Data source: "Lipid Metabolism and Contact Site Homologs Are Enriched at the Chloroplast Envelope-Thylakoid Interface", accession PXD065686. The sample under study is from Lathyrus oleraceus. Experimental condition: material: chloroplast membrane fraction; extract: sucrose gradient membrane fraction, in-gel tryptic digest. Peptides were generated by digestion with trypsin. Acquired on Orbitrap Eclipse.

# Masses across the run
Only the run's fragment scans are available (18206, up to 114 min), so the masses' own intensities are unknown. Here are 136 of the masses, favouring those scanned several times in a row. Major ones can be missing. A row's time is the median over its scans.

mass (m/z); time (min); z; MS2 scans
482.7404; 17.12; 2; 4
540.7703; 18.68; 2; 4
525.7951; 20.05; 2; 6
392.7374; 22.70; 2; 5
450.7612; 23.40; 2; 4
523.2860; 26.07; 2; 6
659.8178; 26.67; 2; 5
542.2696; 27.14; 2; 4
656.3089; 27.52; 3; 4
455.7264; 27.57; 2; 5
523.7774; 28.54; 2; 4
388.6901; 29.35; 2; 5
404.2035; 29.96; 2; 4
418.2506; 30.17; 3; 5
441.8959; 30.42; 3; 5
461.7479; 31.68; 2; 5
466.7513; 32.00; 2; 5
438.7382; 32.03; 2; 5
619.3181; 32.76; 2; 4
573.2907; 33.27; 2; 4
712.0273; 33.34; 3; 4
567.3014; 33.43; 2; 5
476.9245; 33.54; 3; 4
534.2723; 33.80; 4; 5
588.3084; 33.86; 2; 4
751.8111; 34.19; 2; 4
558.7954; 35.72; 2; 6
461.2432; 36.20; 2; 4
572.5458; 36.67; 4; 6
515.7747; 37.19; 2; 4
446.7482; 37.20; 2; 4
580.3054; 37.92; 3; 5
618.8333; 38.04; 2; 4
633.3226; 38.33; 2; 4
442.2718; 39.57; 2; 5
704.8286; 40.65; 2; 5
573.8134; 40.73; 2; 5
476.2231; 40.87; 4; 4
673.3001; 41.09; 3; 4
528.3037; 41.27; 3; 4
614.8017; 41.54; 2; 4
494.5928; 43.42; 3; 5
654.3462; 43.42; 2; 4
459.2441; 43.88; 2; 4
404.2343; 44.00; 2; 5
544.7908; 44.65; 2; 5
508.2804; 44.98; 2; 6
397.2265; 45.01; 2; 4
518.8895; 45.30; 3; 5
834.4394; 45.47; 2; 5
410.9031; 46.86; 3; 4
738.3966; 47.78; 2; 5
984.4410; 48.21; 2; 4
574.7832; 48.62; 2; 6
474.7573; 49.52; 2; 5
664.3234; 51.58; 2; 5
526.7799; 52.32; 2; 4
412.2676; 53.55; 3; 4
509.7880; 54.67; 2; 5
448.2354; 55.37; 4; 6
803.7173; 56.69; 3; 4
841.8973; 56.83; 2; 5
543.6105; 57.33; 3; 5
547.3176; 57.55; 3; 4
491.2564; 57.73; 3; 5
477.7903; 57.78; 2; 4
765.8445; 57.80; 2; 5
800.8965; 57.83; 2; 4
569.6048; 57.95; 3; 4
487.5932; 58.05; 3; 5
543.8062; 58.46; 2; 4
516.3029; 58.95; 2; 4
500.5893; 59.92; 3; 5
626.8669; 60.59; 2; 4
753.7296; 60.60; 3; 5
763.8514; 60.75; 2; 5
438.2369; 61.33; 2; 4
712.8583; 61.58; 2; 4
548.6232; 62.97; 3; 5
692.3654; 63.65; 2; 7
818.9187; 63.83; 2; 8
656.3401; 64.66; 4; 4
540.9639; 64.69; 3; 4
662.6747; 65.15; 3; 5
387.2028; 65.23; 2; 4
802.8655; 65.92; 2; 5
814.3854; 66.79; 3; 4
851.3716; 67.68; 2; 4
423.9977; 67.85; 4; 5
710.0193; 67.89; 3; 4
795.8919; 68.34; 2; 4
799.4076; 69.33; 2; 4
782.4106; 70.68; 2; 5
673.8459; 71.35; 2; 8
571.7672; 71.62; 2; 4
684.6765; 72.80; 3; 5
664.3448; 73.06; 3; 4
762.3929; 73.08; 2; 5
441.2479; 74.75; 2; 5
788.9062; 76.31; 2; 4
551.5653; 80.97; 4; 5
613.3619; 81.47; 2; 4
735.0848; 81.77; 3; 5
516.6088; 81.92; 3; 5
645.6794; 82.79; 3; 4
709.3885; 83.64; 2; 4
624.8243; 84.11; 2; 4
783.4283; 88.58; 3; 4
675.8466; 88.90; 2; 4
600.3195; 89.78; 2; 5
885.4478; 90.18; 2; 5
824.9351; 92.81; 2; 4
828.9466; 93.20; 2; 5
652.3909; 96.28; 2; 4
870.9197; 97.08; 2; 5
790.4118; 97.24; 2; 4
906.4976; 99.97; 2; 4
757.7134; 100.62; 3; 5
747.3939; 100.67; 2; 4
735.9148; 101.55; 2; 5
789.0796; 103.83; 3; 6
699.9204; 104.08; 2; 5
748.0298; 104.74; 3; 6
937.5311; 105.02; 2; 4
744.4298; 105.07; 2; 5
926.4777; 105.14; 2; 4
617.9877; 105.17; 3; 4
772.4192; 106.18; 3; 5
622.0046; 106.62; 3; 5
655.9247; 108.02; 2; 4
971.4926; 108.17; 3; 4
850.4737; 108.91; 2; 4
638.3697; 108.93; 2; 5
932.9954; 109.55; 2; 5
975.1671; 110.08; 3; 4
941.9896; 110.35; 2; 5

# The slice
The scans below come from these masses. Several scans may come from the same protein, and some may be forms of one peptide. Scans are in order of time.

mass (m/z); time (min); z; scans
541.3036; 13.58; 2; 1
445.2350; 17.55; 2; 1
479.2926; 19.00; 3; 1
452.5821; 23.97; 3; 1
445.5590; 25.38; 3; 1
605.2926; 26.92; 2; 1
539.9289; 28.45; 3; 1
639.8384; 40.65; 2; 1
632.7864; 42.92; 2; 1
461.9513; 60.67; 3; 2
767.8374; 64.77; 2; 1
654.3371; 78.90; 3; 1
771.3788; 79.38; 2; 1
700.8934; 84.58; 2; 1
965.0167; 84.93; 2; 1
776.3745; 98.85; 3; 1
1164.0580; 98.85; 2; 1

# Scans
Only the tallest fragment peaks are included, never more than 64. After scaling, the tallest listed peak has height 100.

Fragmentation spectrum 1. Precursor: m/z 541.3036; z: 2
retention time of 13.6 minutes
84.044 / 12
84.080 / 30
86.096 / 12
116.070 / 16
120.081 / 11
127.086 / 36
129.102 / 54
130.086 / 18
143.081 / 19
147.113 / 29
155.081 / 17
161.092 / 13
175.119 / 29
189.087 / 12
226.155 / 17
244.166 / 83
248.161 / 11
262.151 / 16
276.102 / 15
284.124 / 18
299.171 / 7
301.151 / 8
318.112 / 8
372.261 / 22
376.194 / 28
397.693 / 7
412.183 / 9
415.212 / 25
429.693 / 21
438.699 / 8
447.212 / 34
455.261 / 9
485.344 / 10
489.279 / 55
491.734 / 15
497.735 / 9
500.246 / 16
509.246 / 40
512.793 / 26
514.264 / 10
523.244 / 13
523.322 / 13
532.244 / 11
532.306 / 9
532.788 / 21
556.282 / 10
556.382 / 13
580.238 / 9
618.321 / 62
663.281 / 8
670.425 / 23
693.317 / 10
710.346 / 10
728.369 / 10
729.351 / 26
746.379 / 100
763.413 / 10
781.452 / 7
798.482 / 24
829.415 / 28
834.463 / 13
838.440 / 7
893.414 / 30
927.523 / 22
Proposed sequence: GPEQNALKPK
Reliability: 0.99
From: SAP domain-containing protein (KIW84_063823, A0A9D4WAX2)
Interpreted peaks:
imm E-H2O	84.044
imm K-NH3	84.080
imm L/I	86.096
a2	127.086
y1-H2O	129.102
y1-NH3	130.086
y1	147.113
b2	155.081
y2-H2O	226.155
y2	244.166
b3	284.124
NAL internal	299.171
y3	372.261
b4	412.183
y8-H2O 2+	455.261
y4	485.344
y9 2+	512.793
precursor-NH3 2+	532.788
y5	556.382
b6-NH3	580.238
y6	670.425
b7-NH3	693.317
b7	710.346
y7-NH3	781.452
y7	798.482
b8	838.440
y8	927.523

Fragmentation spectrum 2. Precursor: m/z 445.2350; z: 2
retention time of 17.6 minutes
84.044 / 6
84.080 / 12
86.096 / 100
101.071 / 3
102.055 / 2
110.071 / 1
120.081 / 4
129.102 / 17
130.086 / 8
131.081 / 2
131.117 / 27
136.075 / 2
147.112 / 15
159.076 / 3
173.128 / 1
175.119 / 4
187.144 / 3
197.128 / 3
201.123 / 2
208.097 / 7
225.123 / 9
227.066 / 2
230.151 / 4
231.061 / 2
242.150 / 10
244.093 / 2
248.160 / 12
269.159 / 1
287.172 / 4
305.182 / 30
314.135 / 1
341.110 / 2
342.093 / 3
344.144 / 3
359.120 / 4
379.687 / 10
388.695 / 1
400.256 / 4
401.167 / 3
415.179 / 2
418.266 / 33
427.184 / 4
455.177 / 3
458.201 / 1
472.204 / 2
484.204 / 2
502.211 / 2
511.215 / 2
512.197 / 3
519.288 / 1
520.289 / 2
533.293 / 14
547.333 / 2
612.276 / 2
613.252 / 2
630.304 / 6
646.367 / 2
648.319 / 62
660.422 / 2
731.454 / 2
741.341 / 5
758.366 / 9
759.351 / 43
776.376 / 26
Proposed sequence: LQDDLGTK
Reliability: 0.99
From: ATP synthase protein MI25 (KIW84_054804, A0A9D4WV95)
Interpreted peaks:
imm Q-NH3	84.044
imm K-NH3	84.080
imm L/I	86.096
imm Q	101.071
y1-H2O	129.102
y1-NH3	130.086
GT-CO internal	131.081
y1	147.112
GT internal	159.076
y4-NH3 2+	201.123
b2-NH3	225.123
y2-H2O	230.151
DD internal	231.061
b2	242.150
QD internal	244.093
y2	248.160
y3-H2O	287.172
y3	305.182
DDL internal	344.144
QDD internal	359.120
y7-H2O 2+	379.687
y7 2+	388.695
y4-H2O	400.256
DDLG internal	401.167
y4	418.266
b4-NH3	455.177
b4	472.204
y5	533.293
y6-H2O	630.304
y6	648.319
y7-H2O	758.366
y7-NH3	759.351
y7	776.376

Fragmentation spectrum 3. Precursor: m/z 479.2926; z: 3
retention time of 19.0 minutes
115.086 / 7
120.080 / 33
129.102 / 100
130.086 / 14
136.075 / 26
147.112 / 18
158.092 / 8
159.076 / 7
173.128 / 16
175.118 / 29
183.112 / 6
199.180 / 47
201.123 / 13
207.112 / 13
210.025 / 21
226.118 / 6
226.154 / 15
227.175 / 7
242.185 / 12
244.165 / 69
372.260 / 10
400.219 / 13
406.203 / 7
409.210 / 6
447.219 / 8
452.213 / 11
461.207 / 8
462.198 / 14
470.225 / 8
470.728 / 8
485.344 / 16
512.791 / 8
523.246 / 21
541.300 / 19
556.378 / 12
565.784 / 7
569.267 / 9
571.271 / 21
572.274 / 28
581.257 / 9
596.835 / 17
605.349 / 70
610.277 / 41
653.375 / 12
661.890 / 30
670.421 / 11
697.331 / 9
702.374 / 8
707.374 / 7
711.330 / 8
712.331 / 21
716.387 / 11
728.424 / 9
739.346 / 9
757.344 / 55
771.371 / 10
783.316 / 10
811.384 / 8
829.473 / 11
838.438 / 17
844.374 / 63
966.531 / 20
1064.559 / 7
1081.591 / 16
Against scan 1, the neutral mass is about 354.26 Da heavier. Recurring here: that scan's y1, y2, y3, y4, y5, y6 and y9 2+.
Proposed sequence: IIKGPEQNALKPK
Reliability: 0.99
From: SAP domain-containing protein (KIW84_063823, A0A9D4WAX2)
Interpreted peaks:
y1-H2O	129.102
y1-NH3	130.086
y1	147.112
a2	199.180
y2-H2O	226.154
b2	227.175
y2	244.165
y3	372.260
y4	485.344
y9 2+	512.791
y10 2+	541.300
y5	556.378
y11-NH3 2+	596.835
y11 2+	605.349
y12-NH3 2+	653.375
y12 2+	661.890
y6	670.421
y10-NH3	1064.559
y10	1081.591

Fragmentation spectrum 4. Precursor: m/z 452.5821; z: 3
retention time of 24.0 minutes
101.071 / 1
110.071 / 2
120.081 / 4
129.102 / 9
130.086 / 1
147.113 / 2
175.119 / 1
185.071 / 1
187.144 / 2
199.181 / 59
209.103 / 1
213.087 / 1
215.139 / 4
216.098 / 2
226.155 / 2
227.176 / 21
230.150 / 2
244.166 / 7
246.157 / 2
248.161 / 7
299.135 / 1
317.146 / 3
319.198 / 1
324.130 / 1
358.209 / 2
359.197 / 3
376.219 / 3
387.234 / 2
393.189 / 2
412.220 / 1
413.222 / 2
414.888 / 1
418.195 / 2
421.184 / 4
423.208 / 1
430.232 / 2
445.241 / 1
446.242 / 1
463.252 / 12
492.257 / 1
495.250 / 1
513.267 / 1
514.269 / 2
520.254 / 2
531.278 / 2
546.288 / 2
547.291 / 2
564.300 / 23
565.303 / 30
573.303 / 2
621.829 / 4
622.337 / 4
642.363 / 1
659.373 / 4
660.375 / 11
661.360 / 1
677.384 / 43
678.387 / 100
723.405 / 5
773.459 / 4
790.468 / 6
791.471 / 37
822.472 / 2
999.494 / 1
Proposed sequence: LPDAHVTSYKPK
Reliability: 0.90
From: Photosynthetic NDH subunit of subcomplex B 2, chloroplastic (KIW84_032995, A0A9D4XZ08)
Interpreted peaks:
imm H	110.071
y1-H2O	129.102
y1-NH3	130.086
y1	147.113
y2-H2O	226.155
y2	244.166
y11 3+	414.888
y10-H2O 2+	564.300
y10 2+	573.303
y11 2+	621.829
y6	723.405
y7	822.472
Probably co-isolated: ILLTSQTK (2+, m/z 452.28): b2 227.176, y2 248.161, y3 376.219, y4 463.252, y6 677.384, y7 790.468

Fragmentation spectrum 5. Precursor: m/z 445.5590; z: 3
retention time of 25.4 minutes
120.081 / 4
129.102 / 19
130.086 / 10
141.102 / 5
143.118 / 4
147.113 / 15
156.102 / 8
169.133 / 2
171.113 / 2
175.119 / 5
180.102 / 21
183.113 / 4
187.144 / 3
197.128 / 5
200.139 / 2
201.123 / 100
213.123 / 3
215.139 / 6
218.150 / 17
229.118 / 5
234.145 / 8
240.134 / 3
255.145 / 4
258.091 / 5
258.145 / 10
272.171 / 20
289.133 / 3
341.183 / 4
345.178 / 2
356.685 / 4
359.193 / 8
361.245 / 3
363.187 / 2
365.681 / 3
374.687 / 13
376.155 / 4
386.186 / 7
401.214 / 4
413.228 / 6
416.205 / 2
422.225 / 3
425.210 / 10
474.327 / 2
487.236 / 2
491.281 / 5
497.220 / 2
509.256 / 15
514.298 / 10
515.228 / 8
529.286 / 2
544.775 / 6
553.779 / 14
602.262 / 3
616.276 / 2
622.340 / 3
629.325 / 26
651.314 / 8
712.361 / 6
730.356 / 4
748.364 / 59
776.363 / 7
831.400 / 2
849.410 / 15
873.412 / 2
Proposed sequence: DISGLTPC[Carbamidomethyl]KESK
Reliability: 0.99
From: Photosystem I reaction center subunit III (KIW84_014646, A0A9D5BNZ7)
Interpreted peaks:
y1-H2O	129.102
y1-NH3	130.086
GL-CO internal	143.118
y1	147.113
GL internal	171.113
LT-CO internal	187.144
LT-H2O internal	197.128
a2	201.123
LT internal	215.139
b2	229.118
y2	234.145
KE-H2O internal	240.134
PC[Carbamidomethyl] internal	258.091
KE internal	258.145
C[Carbamidomethyl]K internal	289.133
y3-H2O	345.178
SGLT internal	359.193
y3	363.187
y6-H2O 2+	365.681
y6 2+	374.687
PC[Carbamidomethyl]K internal	386.186
y7-H2O 2+	416.205
y7 2+	425.210
TPC[Carbamidomethyl]K internal	487.236
y4	491.281
PC[Carbamidomethyl]KE internal	515.228
y10-H2O 2+	544.775
y10 2+	553.779
PC[Carbamidomethyl]KES internal	602.262
y5	651.314
y6-H2O	730.356
y6	748.364
y7-H2O	831.400
y7	849.410
Probably co-isolated: LM[Oxidation]DLEPR (2+, m/z 445.23): y1 175.119, y2 272.171, b3 376.155, y3 401.214, y4 514.298, y5 629.325, y6 776.363

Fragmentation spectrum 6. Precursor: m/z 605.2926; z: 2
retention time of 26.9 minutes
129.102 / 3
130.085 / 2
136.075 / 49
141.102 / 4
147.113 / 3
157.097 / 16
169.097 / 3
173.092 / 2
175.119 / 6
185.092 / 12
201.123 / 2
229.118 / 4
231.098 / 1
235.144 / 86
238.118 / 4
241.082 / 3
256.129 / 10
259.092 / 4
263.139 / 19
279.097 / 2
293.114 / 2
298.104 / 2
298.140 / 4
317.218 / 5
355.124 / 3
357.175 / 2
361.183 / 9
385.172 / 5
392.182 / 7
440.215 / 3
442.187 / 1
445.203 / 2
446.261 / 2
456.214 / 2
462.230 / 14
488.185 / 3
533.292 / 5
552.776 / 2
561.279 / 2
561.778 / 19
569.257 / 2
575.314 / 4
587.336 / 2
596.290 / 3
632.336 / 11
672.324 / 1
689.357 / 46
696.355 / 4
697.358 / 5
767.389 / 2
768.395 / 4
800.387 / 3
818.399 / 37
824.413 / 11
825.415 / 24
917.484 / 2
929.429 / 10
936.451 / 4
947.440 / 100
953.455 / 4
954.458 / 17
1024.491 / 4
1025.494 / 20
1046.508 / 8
Proposed sequence: YVEEGGLTGER
Reliability: 0.99
From: SAP domain-containing protein (KIW84_063823, A0A9D4WAX2)
Interpreted peaks:
imm Y	136.075
y1	175.119
VE-CO internal	201.123
VE internal	229.118
EE-CO internal	231.098
a2	235.144
EE-H2O internal	241.082
EE internal	259.092
b2	263.139
EGGL internal	357.175
y3	361.183
b3	392.182
y4-NH3	445.203
y4	462.230
y5	575.314
precursor-H2O 2+	596.290
y6	632.336
y7-NH3	672.324
y7	689.357
y8-H2O	800.387
y8	818.399
y9-H2O	929.429
y9	947.440
y10	1046.508
Probably co-isolated: SPAEGAYSEGLK (2+, m/z 604.79): y1 147.113, b2 185.092, b3 256.129, y3 317.218, b4 385.172, y4 446.261, y5 533.292, y6 696.355, y7 767.389, y8 824.413, y9 953.455, y10 1024.491

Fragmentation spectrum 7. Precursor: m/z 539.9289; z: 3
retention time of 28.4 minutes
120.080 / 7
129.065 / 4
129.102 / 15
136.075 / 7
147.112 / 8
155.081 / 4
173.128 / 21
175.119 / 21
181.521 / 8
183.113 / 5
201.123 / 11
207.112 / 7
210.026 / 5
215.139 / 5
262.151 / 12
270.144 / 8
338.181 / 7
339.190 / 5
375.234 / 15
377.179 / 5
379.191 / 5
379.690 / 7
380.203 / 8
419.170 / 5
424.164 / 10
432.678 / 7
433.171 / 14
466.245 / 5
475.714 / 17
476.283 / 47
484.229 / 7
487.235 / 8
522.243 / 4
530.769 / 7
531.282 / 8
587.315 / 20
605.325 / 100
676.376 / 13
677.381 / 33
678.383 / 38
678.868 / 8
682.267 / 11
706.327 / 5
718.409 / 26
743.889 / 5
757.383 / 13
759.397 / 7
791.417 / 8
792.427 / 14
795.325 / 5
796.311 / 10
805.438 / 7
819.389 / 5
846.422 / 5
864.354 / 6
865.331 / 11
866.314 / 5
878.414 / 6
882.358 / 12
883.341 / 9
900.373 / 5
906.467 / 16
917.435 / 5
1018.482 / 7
Proposed sequence: QPKDDDNSLETSLR
Reliability: 0.90
From: SAP domain-containing protein (KIW84_063823, A0A9D4WAX2)
Interpreted peaks:
y1	175.119
y3	375.234
y4	476.283
y5-H2O	587.315
y5	605.325
b6-NH3	682.267
y6	718.409
b7-H2O	795.325
b7-NH3	796.311
y7	805.438
b8-H2O	882.358
b8-NH3	883.341
b8	900.373

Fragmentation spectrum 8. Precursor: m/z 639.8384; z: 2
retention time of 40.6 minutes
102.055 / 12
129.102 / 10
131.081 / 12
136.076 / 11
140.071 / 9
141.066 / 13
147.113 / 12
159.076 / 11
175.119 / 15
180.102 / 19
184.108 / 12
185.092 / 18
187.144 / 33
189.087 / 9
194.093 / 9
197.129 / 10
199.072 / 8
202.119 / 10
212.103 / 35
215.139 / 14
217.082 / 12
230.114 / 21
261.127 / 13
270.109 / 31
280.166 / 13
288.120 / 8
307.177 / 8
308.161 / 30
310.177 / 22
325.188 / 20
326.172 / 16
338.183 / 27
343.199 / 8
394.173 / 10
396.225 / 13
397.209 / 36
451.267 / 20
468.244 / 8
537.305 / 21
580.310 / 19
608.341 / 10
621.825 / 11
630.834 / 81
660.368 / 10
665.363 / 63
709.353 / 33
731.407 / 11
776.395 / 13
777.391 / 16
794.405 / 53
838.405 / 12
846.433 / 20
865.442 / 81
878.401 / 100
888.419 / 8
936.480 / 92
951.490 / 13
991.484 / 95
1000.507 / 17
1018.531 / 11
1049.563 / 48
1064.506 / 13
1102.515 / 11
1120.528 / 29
Proposed sequence: QTIAAEGAGGLYK
Reliability: 0.99
From: Mitochondrial carnitine/acylcarnitine carrier-like protein (KIW84_043524, A0A9D4XIK2)
Interpreted peaks:
imm E	102.055
y1-H2O	129.102
imm Y	136.076
y1	147.113
TI-CO internal	187.144
TI-H2O internal	197.129
a2	202.119
b2-H2O	212.103
TI internal	215.139
b2	230.114
y2	310.177
b3-H2O	325.188
b3-NH3	326.172
b3	343.199
b4-H2O	396.225
b4-NH3	397.209
b5-NH3	468.244
y5	537.305
y6	608.341
precursor-H2O 2+	630.834
y7	665.363
y8-H2O	776.395
y8	794.405
b10-H2O	838.405
y9	865.442
y10	936.480
b11-H2O	951.490
y11	1049.563

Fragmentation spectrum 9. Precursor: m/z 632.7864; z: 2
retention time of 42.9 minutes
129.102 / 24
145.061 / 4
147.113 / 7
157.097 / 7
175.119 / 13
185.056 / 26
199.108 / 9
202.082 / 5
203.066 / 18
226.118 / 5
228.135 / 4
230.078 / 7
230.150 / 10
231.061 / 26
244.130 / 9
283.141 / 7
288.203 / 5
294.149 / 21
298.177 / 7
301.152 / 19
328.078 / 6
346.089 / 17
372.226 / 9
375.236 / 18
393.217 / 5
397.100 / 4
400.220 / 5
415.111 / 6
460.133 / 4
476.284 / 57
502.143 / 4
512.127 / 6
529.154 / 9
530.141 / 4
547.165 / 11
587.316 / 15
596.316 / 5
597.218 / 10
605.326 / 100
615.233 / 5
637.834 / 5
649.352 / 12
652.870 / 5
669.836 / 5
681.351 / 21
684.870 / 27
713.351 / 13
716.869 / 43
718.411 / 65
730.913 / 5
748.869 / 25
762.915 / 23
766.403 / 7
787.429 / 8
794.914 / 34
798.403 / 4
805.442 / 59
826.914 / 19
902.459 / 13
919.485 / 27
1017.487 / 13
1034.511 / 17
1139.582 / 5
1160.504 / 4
Against scan 7, this peptide measures about 353.21 Da lighter. Recurring here: scan 7's y1, y3, y4, y5, y6 and y7. Moved by the same mass: scan 7's b8 to 547.165 (b5 here).
Proposed sequence: DDDNSLETSLR
Reliability: 0.99
From: SAP domain-containing protein (KIW84_063823, A0A9D4WAX2)
Interpreted peaks:
y1	175.119
NS internal	202.082
a2	203.066
DN internal	230.078
b2	231.061
y2	288.203
b3-H2O	328.078
b3	346.089
y3	375.236
b4	460.133
y4	476.284
b5-H2O	529.154
b5-NH3	530.141
b5	547.165
y5-H2O	587.316
y5	605.326
y6	718.411
y7-H2O	787.429
y7	805.442
y8-NH3	902.459
y8	919.485
y9-NH3	1017.487
y9	1034.511

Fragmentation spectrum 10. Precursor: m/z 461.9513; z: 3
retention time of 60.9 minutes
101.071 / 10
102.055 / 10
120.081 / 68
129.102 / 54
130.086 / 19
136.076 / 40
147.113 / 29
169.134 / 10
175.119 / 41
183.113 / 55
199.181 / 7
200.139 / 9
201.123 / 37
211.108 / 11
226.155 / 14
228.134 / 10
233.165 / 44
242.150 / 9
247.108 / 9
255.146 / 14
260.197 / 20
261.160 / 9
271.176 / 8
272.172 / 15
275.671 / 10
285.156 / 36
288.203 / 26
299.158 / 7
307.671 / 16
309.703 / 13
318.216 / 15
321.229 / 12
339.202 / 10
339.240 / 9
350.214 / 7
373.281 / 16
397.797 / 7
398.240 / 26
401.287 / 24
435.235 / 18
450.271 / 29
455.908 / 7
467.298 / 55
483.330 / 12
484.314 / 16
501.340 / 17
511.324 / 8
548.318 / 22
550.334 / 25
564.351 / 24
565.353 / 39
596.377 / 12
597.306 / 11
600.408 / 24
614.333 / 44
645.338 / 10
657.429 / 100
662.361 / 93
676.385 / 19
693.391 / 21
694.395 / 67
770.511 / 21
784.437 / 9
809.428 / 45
Proposed sequence: KPLQM[Oxidation]IGVQLLK
Reliability: 0.99
From: SAP domain-containing protein (KIW84_063823, A0A9D4WAX2)
Interpreted peaks:
imm Q	101.071
y1-H2O	129.102
y1-NH3	130.086
y1	147.113
b2	226.155
y2	260.197
GVQ internal	285.156
b5-NH3 2+	299.158
b5 2+	307.671
b3-H2O	321.229
PLQ internal	339.202
b3	339.240
y3	373.281
IGVQ internal	398.240
b4-NH3	450.271
b4	467.298
y4-H2O	483.330
y4-NH3	484.314
y4	501.340
b5-CH4SO	550.334
b5-NH3	597.306
y5	600.408
b5	614.333
y6	657.429
y7	770.511
b7	784.437

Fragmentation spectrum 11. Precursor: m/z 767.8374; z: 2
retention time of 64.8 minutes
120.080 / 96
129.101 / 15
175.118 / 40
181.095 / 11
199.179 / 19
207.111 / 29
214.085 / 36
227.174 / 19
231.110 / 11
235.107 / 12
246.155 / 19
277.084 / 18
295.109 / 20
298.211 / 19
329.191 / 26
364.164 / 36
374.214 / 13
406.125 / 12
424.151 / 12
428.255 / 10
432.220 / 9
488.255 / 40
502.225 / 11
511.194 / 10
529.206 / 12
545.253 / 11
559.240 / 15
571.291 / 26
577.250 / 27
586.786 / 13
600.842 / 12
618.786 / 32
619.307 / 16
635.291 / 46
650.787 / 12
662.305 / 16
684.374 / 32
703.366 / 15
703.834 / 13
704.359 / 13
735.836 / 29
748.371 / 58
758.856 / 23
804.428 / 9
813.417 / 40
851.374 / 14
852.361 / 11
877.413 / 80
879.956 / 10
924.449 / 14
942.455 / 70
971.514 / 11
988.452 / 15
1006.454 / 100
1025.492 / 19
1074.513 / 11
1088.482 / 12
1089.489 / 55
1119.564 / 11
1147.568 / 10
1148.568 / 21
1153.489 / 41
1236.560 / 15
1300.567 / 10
Proposed sequence: FSFM[Oxidation]EELM[Oxidation]NQAR
Reliability: 0.99
From: SAP domain-containing protein (KIW84_063823, A0A9D4WAX2)
Interpreted peaks:
imm F	120.080
y1	175.118
a2	207.111
b2	235.107
y2	246.155
M[Oxidation]E internal	277.084
FM[Oxidation] internal	295.109
b3-H2O	364.164
y3	374.214
M[Oxidation]EE internal	406.125
FM[Oxidation]E internal	424.151
y4	488.255
b4-H2O	511.194
b4	529.206
y9-CH4SO 2+	545.253
y5-CH4SO	571.291
y9 2+	577.250
y10-CH4SO 2+	618.786
y5	635.291
y10 2+	650.787
y6-CH4SO	684.374
precursor-CH4SO 2+	735.836
y6	748.371
y7-CH4SO	813.417
y7	877.413
y8-CH4SO	942.455
y8-H2O	988.452
y8	1006.454
y9-CH4SO	1089.489
y9	1153.489
y10-CH4SO	1236.560
y10	1300.567

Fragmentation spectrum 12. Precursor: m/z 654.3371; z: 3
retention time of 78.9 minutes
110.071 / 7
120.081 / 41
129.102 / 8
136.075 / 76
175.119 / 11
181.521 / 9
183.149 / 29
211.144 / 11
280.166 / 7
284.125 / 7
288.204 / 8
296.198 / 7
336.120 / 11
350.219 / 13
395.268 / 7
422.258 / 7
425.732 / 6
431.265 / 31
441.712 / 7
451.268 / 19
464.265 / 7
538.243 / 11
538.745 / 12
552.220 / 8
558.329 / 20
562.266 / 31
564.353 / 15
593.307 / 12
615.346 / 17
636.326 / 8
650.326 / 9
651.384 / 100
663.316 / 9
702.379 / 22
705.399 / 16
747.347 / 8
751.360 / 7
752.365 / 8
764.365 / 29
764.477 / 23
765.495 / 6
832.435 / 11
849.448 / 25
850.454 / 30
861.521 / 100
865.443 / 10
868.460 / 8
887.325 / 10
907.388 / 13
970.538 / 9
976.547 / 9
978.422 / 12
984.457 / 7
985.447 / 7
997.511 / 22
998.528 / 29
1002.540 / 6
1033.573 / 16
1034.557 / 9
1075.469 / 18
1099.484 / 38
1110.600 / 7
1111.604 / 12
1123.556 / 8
Proposed sequence: VLHNEGNYGDPLSLYLR isolated at M+1
Reliability: 0.99
From: SAP domain-containing protein (KIW84_063823, A0A9D4WAX2)
Interpreted peaks:
imm H	110.071
imm Y	136.075
y1	175.119
PL-CO internal	183.149
PL internal	211.144
y2	288.204
YGD internal	336.120
b3	350.219
y7-H2O 2+	422.258
y7 2+	431.265
y3	451.268
b4	464.265
y4	564.353
b5	593.307
b6	650.326
y5	651.384
b7-NH3	747.347
b7	764.365
y7	861.521
y8	976.547
b9	984.457
y9	1033.573
b10	1099.484

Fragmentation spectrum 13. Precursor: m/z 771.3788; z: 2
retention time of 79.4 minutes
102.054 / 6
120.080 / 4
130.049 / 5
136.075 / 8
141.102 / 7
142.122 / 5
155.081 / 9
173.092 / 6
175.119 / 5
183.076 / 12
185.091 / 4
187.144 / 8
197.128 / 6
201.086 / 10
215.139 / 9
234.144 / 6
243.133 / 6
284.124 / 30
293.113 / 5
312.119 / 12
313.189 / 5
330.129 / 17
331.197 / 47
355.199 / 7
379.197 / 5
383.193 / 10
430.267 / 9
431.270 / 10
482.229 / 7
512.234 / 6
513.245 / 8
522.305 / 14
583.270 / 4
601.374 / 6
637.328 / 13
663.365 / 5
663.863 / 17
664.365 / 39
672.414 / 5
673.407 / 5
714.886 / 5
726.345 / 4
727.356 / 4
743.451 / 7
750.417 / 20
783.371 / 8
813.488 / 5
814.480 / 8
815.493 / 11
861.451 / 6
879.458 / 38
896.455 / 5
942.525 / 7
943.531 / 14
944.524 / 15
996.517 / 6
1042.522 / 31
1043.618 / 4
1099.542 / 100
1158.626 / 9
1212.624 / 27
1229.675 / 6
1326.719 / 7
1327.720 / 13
Proposed sequence: EAELGYEIDYIAR
Reliability: 0.99
From: SAP domain-containing protein (KIW84_063823, A0A9D4WAX2)
Interpreted peaks:
a1	102.054
imm Y	136.075
a2	173.092
y1	175.119
b2-H2O	183.076
b2	201.086
EL internal	243.133
YE internal	293.113
b3-H2O	312.119
b3	330.129
b5-H2O	482.229
y8-NH3 2+	513.245
y4	522.305
y5	637.328
y6	750.417
y7-H2O	861.451
y7	879.458
y8	1042.522
y9	1099.542
y10	1212.624
Probably co-isolated: ITPADVEAAAGIVPSK (2+, m/z 769.93): b2 215.139, y2 234.144, y3 331.197, y4 430.267, y9 813.488, y10 942.525

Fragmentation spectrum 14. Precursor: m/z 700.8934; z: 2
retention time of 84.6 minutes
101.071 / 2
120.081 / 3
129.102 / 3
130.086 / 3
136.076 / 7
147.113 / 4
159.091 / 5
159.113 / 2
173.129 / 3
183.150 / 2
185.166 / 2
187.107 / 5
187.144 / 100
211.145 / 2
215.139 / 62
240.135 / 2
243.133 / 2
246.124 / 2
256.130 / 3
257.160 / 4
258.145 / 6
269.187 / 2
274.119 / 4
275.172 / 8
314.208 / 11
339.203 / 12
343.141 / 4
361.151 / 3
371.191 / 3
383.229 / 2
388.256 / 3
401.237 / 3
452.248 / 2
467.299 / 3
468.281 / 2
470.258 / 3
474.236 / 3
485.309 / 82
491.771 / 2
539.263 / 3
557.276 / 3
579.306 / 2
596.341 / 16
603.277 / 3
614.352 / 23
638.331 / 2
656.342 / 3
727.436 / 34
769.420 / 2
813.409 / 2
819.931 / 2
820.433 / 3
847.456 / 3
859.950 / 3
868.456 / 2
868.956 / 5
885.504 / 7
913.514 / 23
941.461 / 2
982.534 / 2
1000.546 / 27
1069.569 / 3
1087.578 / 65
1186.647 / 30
Proposed sequence: TLVSSWIEPLQK
Reliability: 0.99
From: SAP domain-containing protein (KIW84_063823, A0A9D4WAX2)
Interpreted peaks:
imm Q	101.071
y1-H2O	129.102
y1-NH3	130.086
y1	147.113
imm W	159.091
VS-CO internal	159.113
PL-CO internal	183.150
VS internal	187.107
a2	187.144
PL internal	211.145
b2	215.139
IE internal	243.133
SW-CO internal	246.124
y2-H2O	257.160
y2-NH3	258.145
SW internal	274.119
y2	275.172
b3	314.208
PLQ internal	339.203
SSW-H2O internal	343.141
SSW internal	361.151
b4-H2O	383.229
y3	388.256
b4	401.237
y4-H2O	467.299
y4-NH3	468.281
b5-H2O	470.258
SSWI internal	474.236
y4	485.309
y8-H2O 2+	491.771
y5-H2O	596.341
y5	614.352
b6-H2O	656.342
y6	727.436
b7-H2O	769.420
y7	913.514
y8-H2O	982.534
y8	1000.546
y9-H2O	1069.569
y9	1087.578
y10	1186.647

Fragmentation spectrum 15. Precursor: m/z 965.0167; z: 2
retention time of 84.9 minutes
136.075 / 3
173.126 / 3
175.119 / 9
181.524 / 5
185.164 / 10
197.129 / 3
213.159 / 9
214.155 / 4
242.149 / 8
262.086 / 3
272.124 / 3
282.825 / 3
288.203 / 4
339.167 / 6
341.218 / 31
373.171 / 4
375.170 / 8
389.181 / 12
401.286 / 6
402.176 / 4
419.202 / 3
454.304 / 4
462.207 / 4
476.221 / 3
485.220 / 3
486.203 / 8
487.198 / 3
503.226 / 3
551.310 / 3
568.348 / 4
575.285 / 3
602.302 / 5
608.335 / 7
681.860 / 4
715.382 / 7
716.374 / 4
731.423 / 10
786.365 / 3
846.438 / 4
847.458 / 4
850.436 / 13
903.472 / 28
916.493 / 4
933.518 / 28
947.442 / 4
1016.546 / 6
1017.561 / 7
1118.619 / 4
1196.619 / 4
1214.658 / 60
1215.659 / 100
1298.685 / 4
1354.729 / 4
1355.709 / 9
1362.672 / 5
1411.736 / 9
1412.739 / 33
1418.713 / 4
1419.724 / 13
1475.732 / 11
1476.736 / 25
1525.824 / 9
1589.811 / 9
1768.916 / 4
Proposed sequence: VIQLGGM[Oxidation]PTIGDC[Carbamidomethyl]AVILR
Reliability: 0.99
From: SAP domain-containing protein (KIW84_063823, A0A9D4WAX2)
Interpreted peaks:
y1	175.119
a2	185.164
b2	213.159
GGM[Oxidation] internal	262.086
y2	288.203
b3	341.218
LGGM[Oxidation] internal	375.170
y3	401.286
b4	454.304
b6	568.348
b7	715.382
y6	731.423
y16-NH3 2+	850.436
y8	903.472
y9	1016.546
y11	1214.658
y14-CH4SO	1411.736
y13	1418.713
y14	1475.732

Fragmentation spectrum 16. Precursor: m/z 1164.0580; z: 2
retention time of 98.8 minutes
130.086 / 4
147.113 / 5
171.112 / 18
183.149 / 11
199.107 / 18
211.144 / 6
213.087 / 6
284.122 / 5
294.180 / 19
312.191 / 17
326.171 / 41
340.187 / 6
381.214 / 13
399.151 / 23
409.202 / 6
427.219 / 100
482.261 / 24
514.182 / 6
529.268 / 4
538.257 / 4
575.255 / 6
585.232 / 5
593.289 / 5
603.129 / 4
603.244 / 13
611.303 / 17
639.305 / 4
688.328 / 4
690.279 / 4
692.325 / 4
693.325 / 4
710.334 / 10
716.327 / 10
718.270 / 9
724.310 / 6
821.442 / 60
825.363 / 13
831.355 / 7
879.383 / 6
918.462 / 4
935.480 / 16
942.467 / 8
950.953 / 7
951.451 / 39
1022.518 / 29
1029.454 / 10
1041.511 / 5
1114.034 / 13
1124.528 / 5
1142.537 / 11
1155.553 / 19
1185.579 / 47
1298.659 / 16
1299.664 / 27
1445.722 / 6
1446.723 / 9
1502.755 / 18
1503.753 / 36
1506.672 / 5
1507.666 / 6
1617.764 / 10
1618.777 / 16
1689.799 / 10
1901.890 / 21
Proposed sequence: TPLDPDADGFIYSNPIETSFK
Reliability: 0.99
From: SAP domain-containing protein (KIW84_063823, A0A9D4WAX2)
Interpreted peaks:
y1-NH3	130.086
y1	147.113
a2	171.112
PL-CO internal	183.149
b2	199.107
PL internal	211.144
DP internal	213.087
PDA internal	284.122
y2	294.180
b3	312.191
PLD internal	326.171
PIE internal	340.187
y3	381.214
DPDA internal	399.151
b4-H2O	409.202
b4	427.219
y4	482.261
y10 2+	593.289
PDADGF internal	603.244
y5	611.303
b6	639.305
b7-H2O	692.325
b7	710.334
y7	821.442
b8	825.363
y8-NH3	918.462
y8	935.480
y17 2+	950.953
y9	1022.518
b10	1029.454
b11-H2O	1124.528
b11	1142.537
precursor-NH3 2+	1155.553
y10	1185.579
y11	1298.659
y12	1445.722
y12 M+1	1446.723
y13	1502.755
b14	1506.672
b14 M+1	1507.666
y14	1617.764
y14 M+1	1618.777

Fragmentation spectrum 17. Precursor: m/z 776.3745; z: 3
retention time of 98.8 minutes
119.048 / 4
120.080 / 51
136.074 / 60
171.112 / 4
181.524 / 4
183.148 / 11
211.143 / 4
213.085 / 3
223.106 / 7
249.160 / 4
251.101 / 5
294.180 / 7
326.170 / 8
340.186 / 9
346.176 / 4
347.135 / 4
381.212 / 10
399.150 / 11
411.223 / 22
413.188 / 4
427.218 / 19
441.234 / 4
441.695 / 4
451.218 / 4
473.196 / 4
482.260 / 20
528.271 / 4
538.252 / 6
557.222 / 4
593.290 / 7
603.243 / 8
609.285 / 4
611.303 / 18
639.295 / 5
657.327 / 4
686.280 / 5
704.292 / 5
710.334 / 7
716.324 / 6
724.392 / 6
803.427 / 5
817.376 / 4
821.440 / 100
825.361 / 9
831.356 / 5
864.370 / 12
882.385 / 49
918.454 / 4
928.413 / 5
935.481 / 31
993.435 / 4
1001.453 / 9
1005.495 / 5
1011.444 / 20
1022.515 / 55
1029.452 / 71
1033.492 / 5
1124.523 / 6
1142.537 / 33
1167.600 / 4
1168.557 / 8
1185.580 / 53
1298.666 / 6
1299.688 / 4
The same neutral mass as scan 16, in a different charge state and at about the same time. Recurring here: scan 16's y4, y5, y7, y8, y9, y10, y10 2+ and y11.
Proposed sequence: TPLDPDADGFIYSNPIETSFK
Reliability: 0.99
From: SAP domain-containing protein (KIW84_063823, A0A9D4WAX2)
Interpreted peaks:
imm F	120.080
imm Y	136.074
a2	171.112
PL-CO internal	183.148
PL internal	211.143
DP internal	213.085
YS-CO internal	223.106
YS internal	251.101
y2	294.180
PLD internal	326.170
PIE internal	340.186
y3	381.212
DPDA internal	399.150
y7 2+	411.223
b4	427.218
PIET internal	441.234
y4	482.260
PLDPD internal	538.252
y10 2+	593.290
PDADGF internal	603.243
PLDPDA internal	609.285
y5	611.303
b6	639.295
b7	710.334
y6	724.392
y7-H2O	803.427
y7	821.440
b8	825.361
b9-H2O	864.370
b9	882.385
y8-NH3	918.454
y8	935.481
a10	1001.453
y9-NH3	1005.495
b10-H2O	1011.444
y9	1022.515
b10	1029.452
b11-H2O	1124.523
b11	1142.537
y10-NH3	1168.557
y10	1185.580
y11	1298.666

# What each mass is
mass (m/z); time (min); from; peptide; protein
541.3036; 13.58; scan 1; GPEQNALKPK; SAP domain-containing protein (A0A9D4WAX2)
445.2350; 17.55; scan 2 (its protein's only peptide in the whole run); LQDDLGTK; ATP synthase protein MI25 (A0A9D4WV95) (rests on one peptide)
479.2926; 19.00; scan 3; IIKGPEQNALKPK; SAP domain-containing protein (A0A9D4WAX2)
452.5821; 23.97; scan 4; LPDAHVTSYKPK; Photosynthetic NDH subunit of subcomplex B 2, chloroplastic (A0A9D4XZ08)
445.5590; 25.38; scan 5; DISGLTPC[Carbamidomethyl]KESK; Photosystem I reaction center subunit III (A0A9D5BNZ7)
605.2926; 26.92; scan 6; YVEEGGLTGER; SAP domain-containing protein (A0A9D4WAX2)
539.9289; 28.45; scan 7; QPKDDDNSLETSLR; SAP domain-containing protein (A0A9D4WAX2)
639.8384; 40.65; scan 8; QTIAAEGAGGLYK; Mitochondrial carnitine/acylcarnitine carrier-like protein (A0A9D4XIK2)
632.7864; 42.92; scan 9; DDDNSLETSLR; SAP domain-containing protein (A0A9D4WAX2)
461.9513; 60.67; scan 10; KPLQM[Oxidation]IGVQLLK; SAP domain-containing protein (A0A9D4WAX2)
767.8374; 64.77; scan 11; FSFM[Oxidation]EELM[Oxidation]NQAR; SAP domain-containing protein (A0A9D4WAX2)
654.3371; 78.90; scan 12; VLHNEGNYGDPLSLYLR isolated at M+1; SAP domain-containing protein (A0A9D4WAX2)
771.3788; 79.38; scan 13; EAELGYEIDYIAR; SAP domain-containing protein (A0A9D4WAX2)
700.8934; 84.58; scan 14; TLVSSWIEPLQK; SAP domain-containing protein (A0A9D4WAX2)
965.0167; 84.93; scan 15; VIQLGGM[Oxidation]PTIGDC[Carbamidomethyl]AVILR; SAP domain-containing protein (A0A9D4WAX2)
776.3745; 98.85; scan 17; TPLDPDADGFIYSNPIETSFK; SAP domain-containing protein (A0A9D4WAX2)
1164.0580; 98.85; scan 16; TPLDPDADGFIYSNPIETSFK; SAP domain-containing protein (A0A9D4WAX2)

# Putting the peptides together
- Scans 1, 3, 6, 7, 9, 10, 11, 12, 13, 14, 15, 16 and 17: 12 peptides of SAP domain-containing protein (KIW84_063823, A0A9D4WAX2). These scans cover residues 44-69, 343-359, 397-432, 442-462, 507-519, 678-689 and 780-797 of its 885 residues.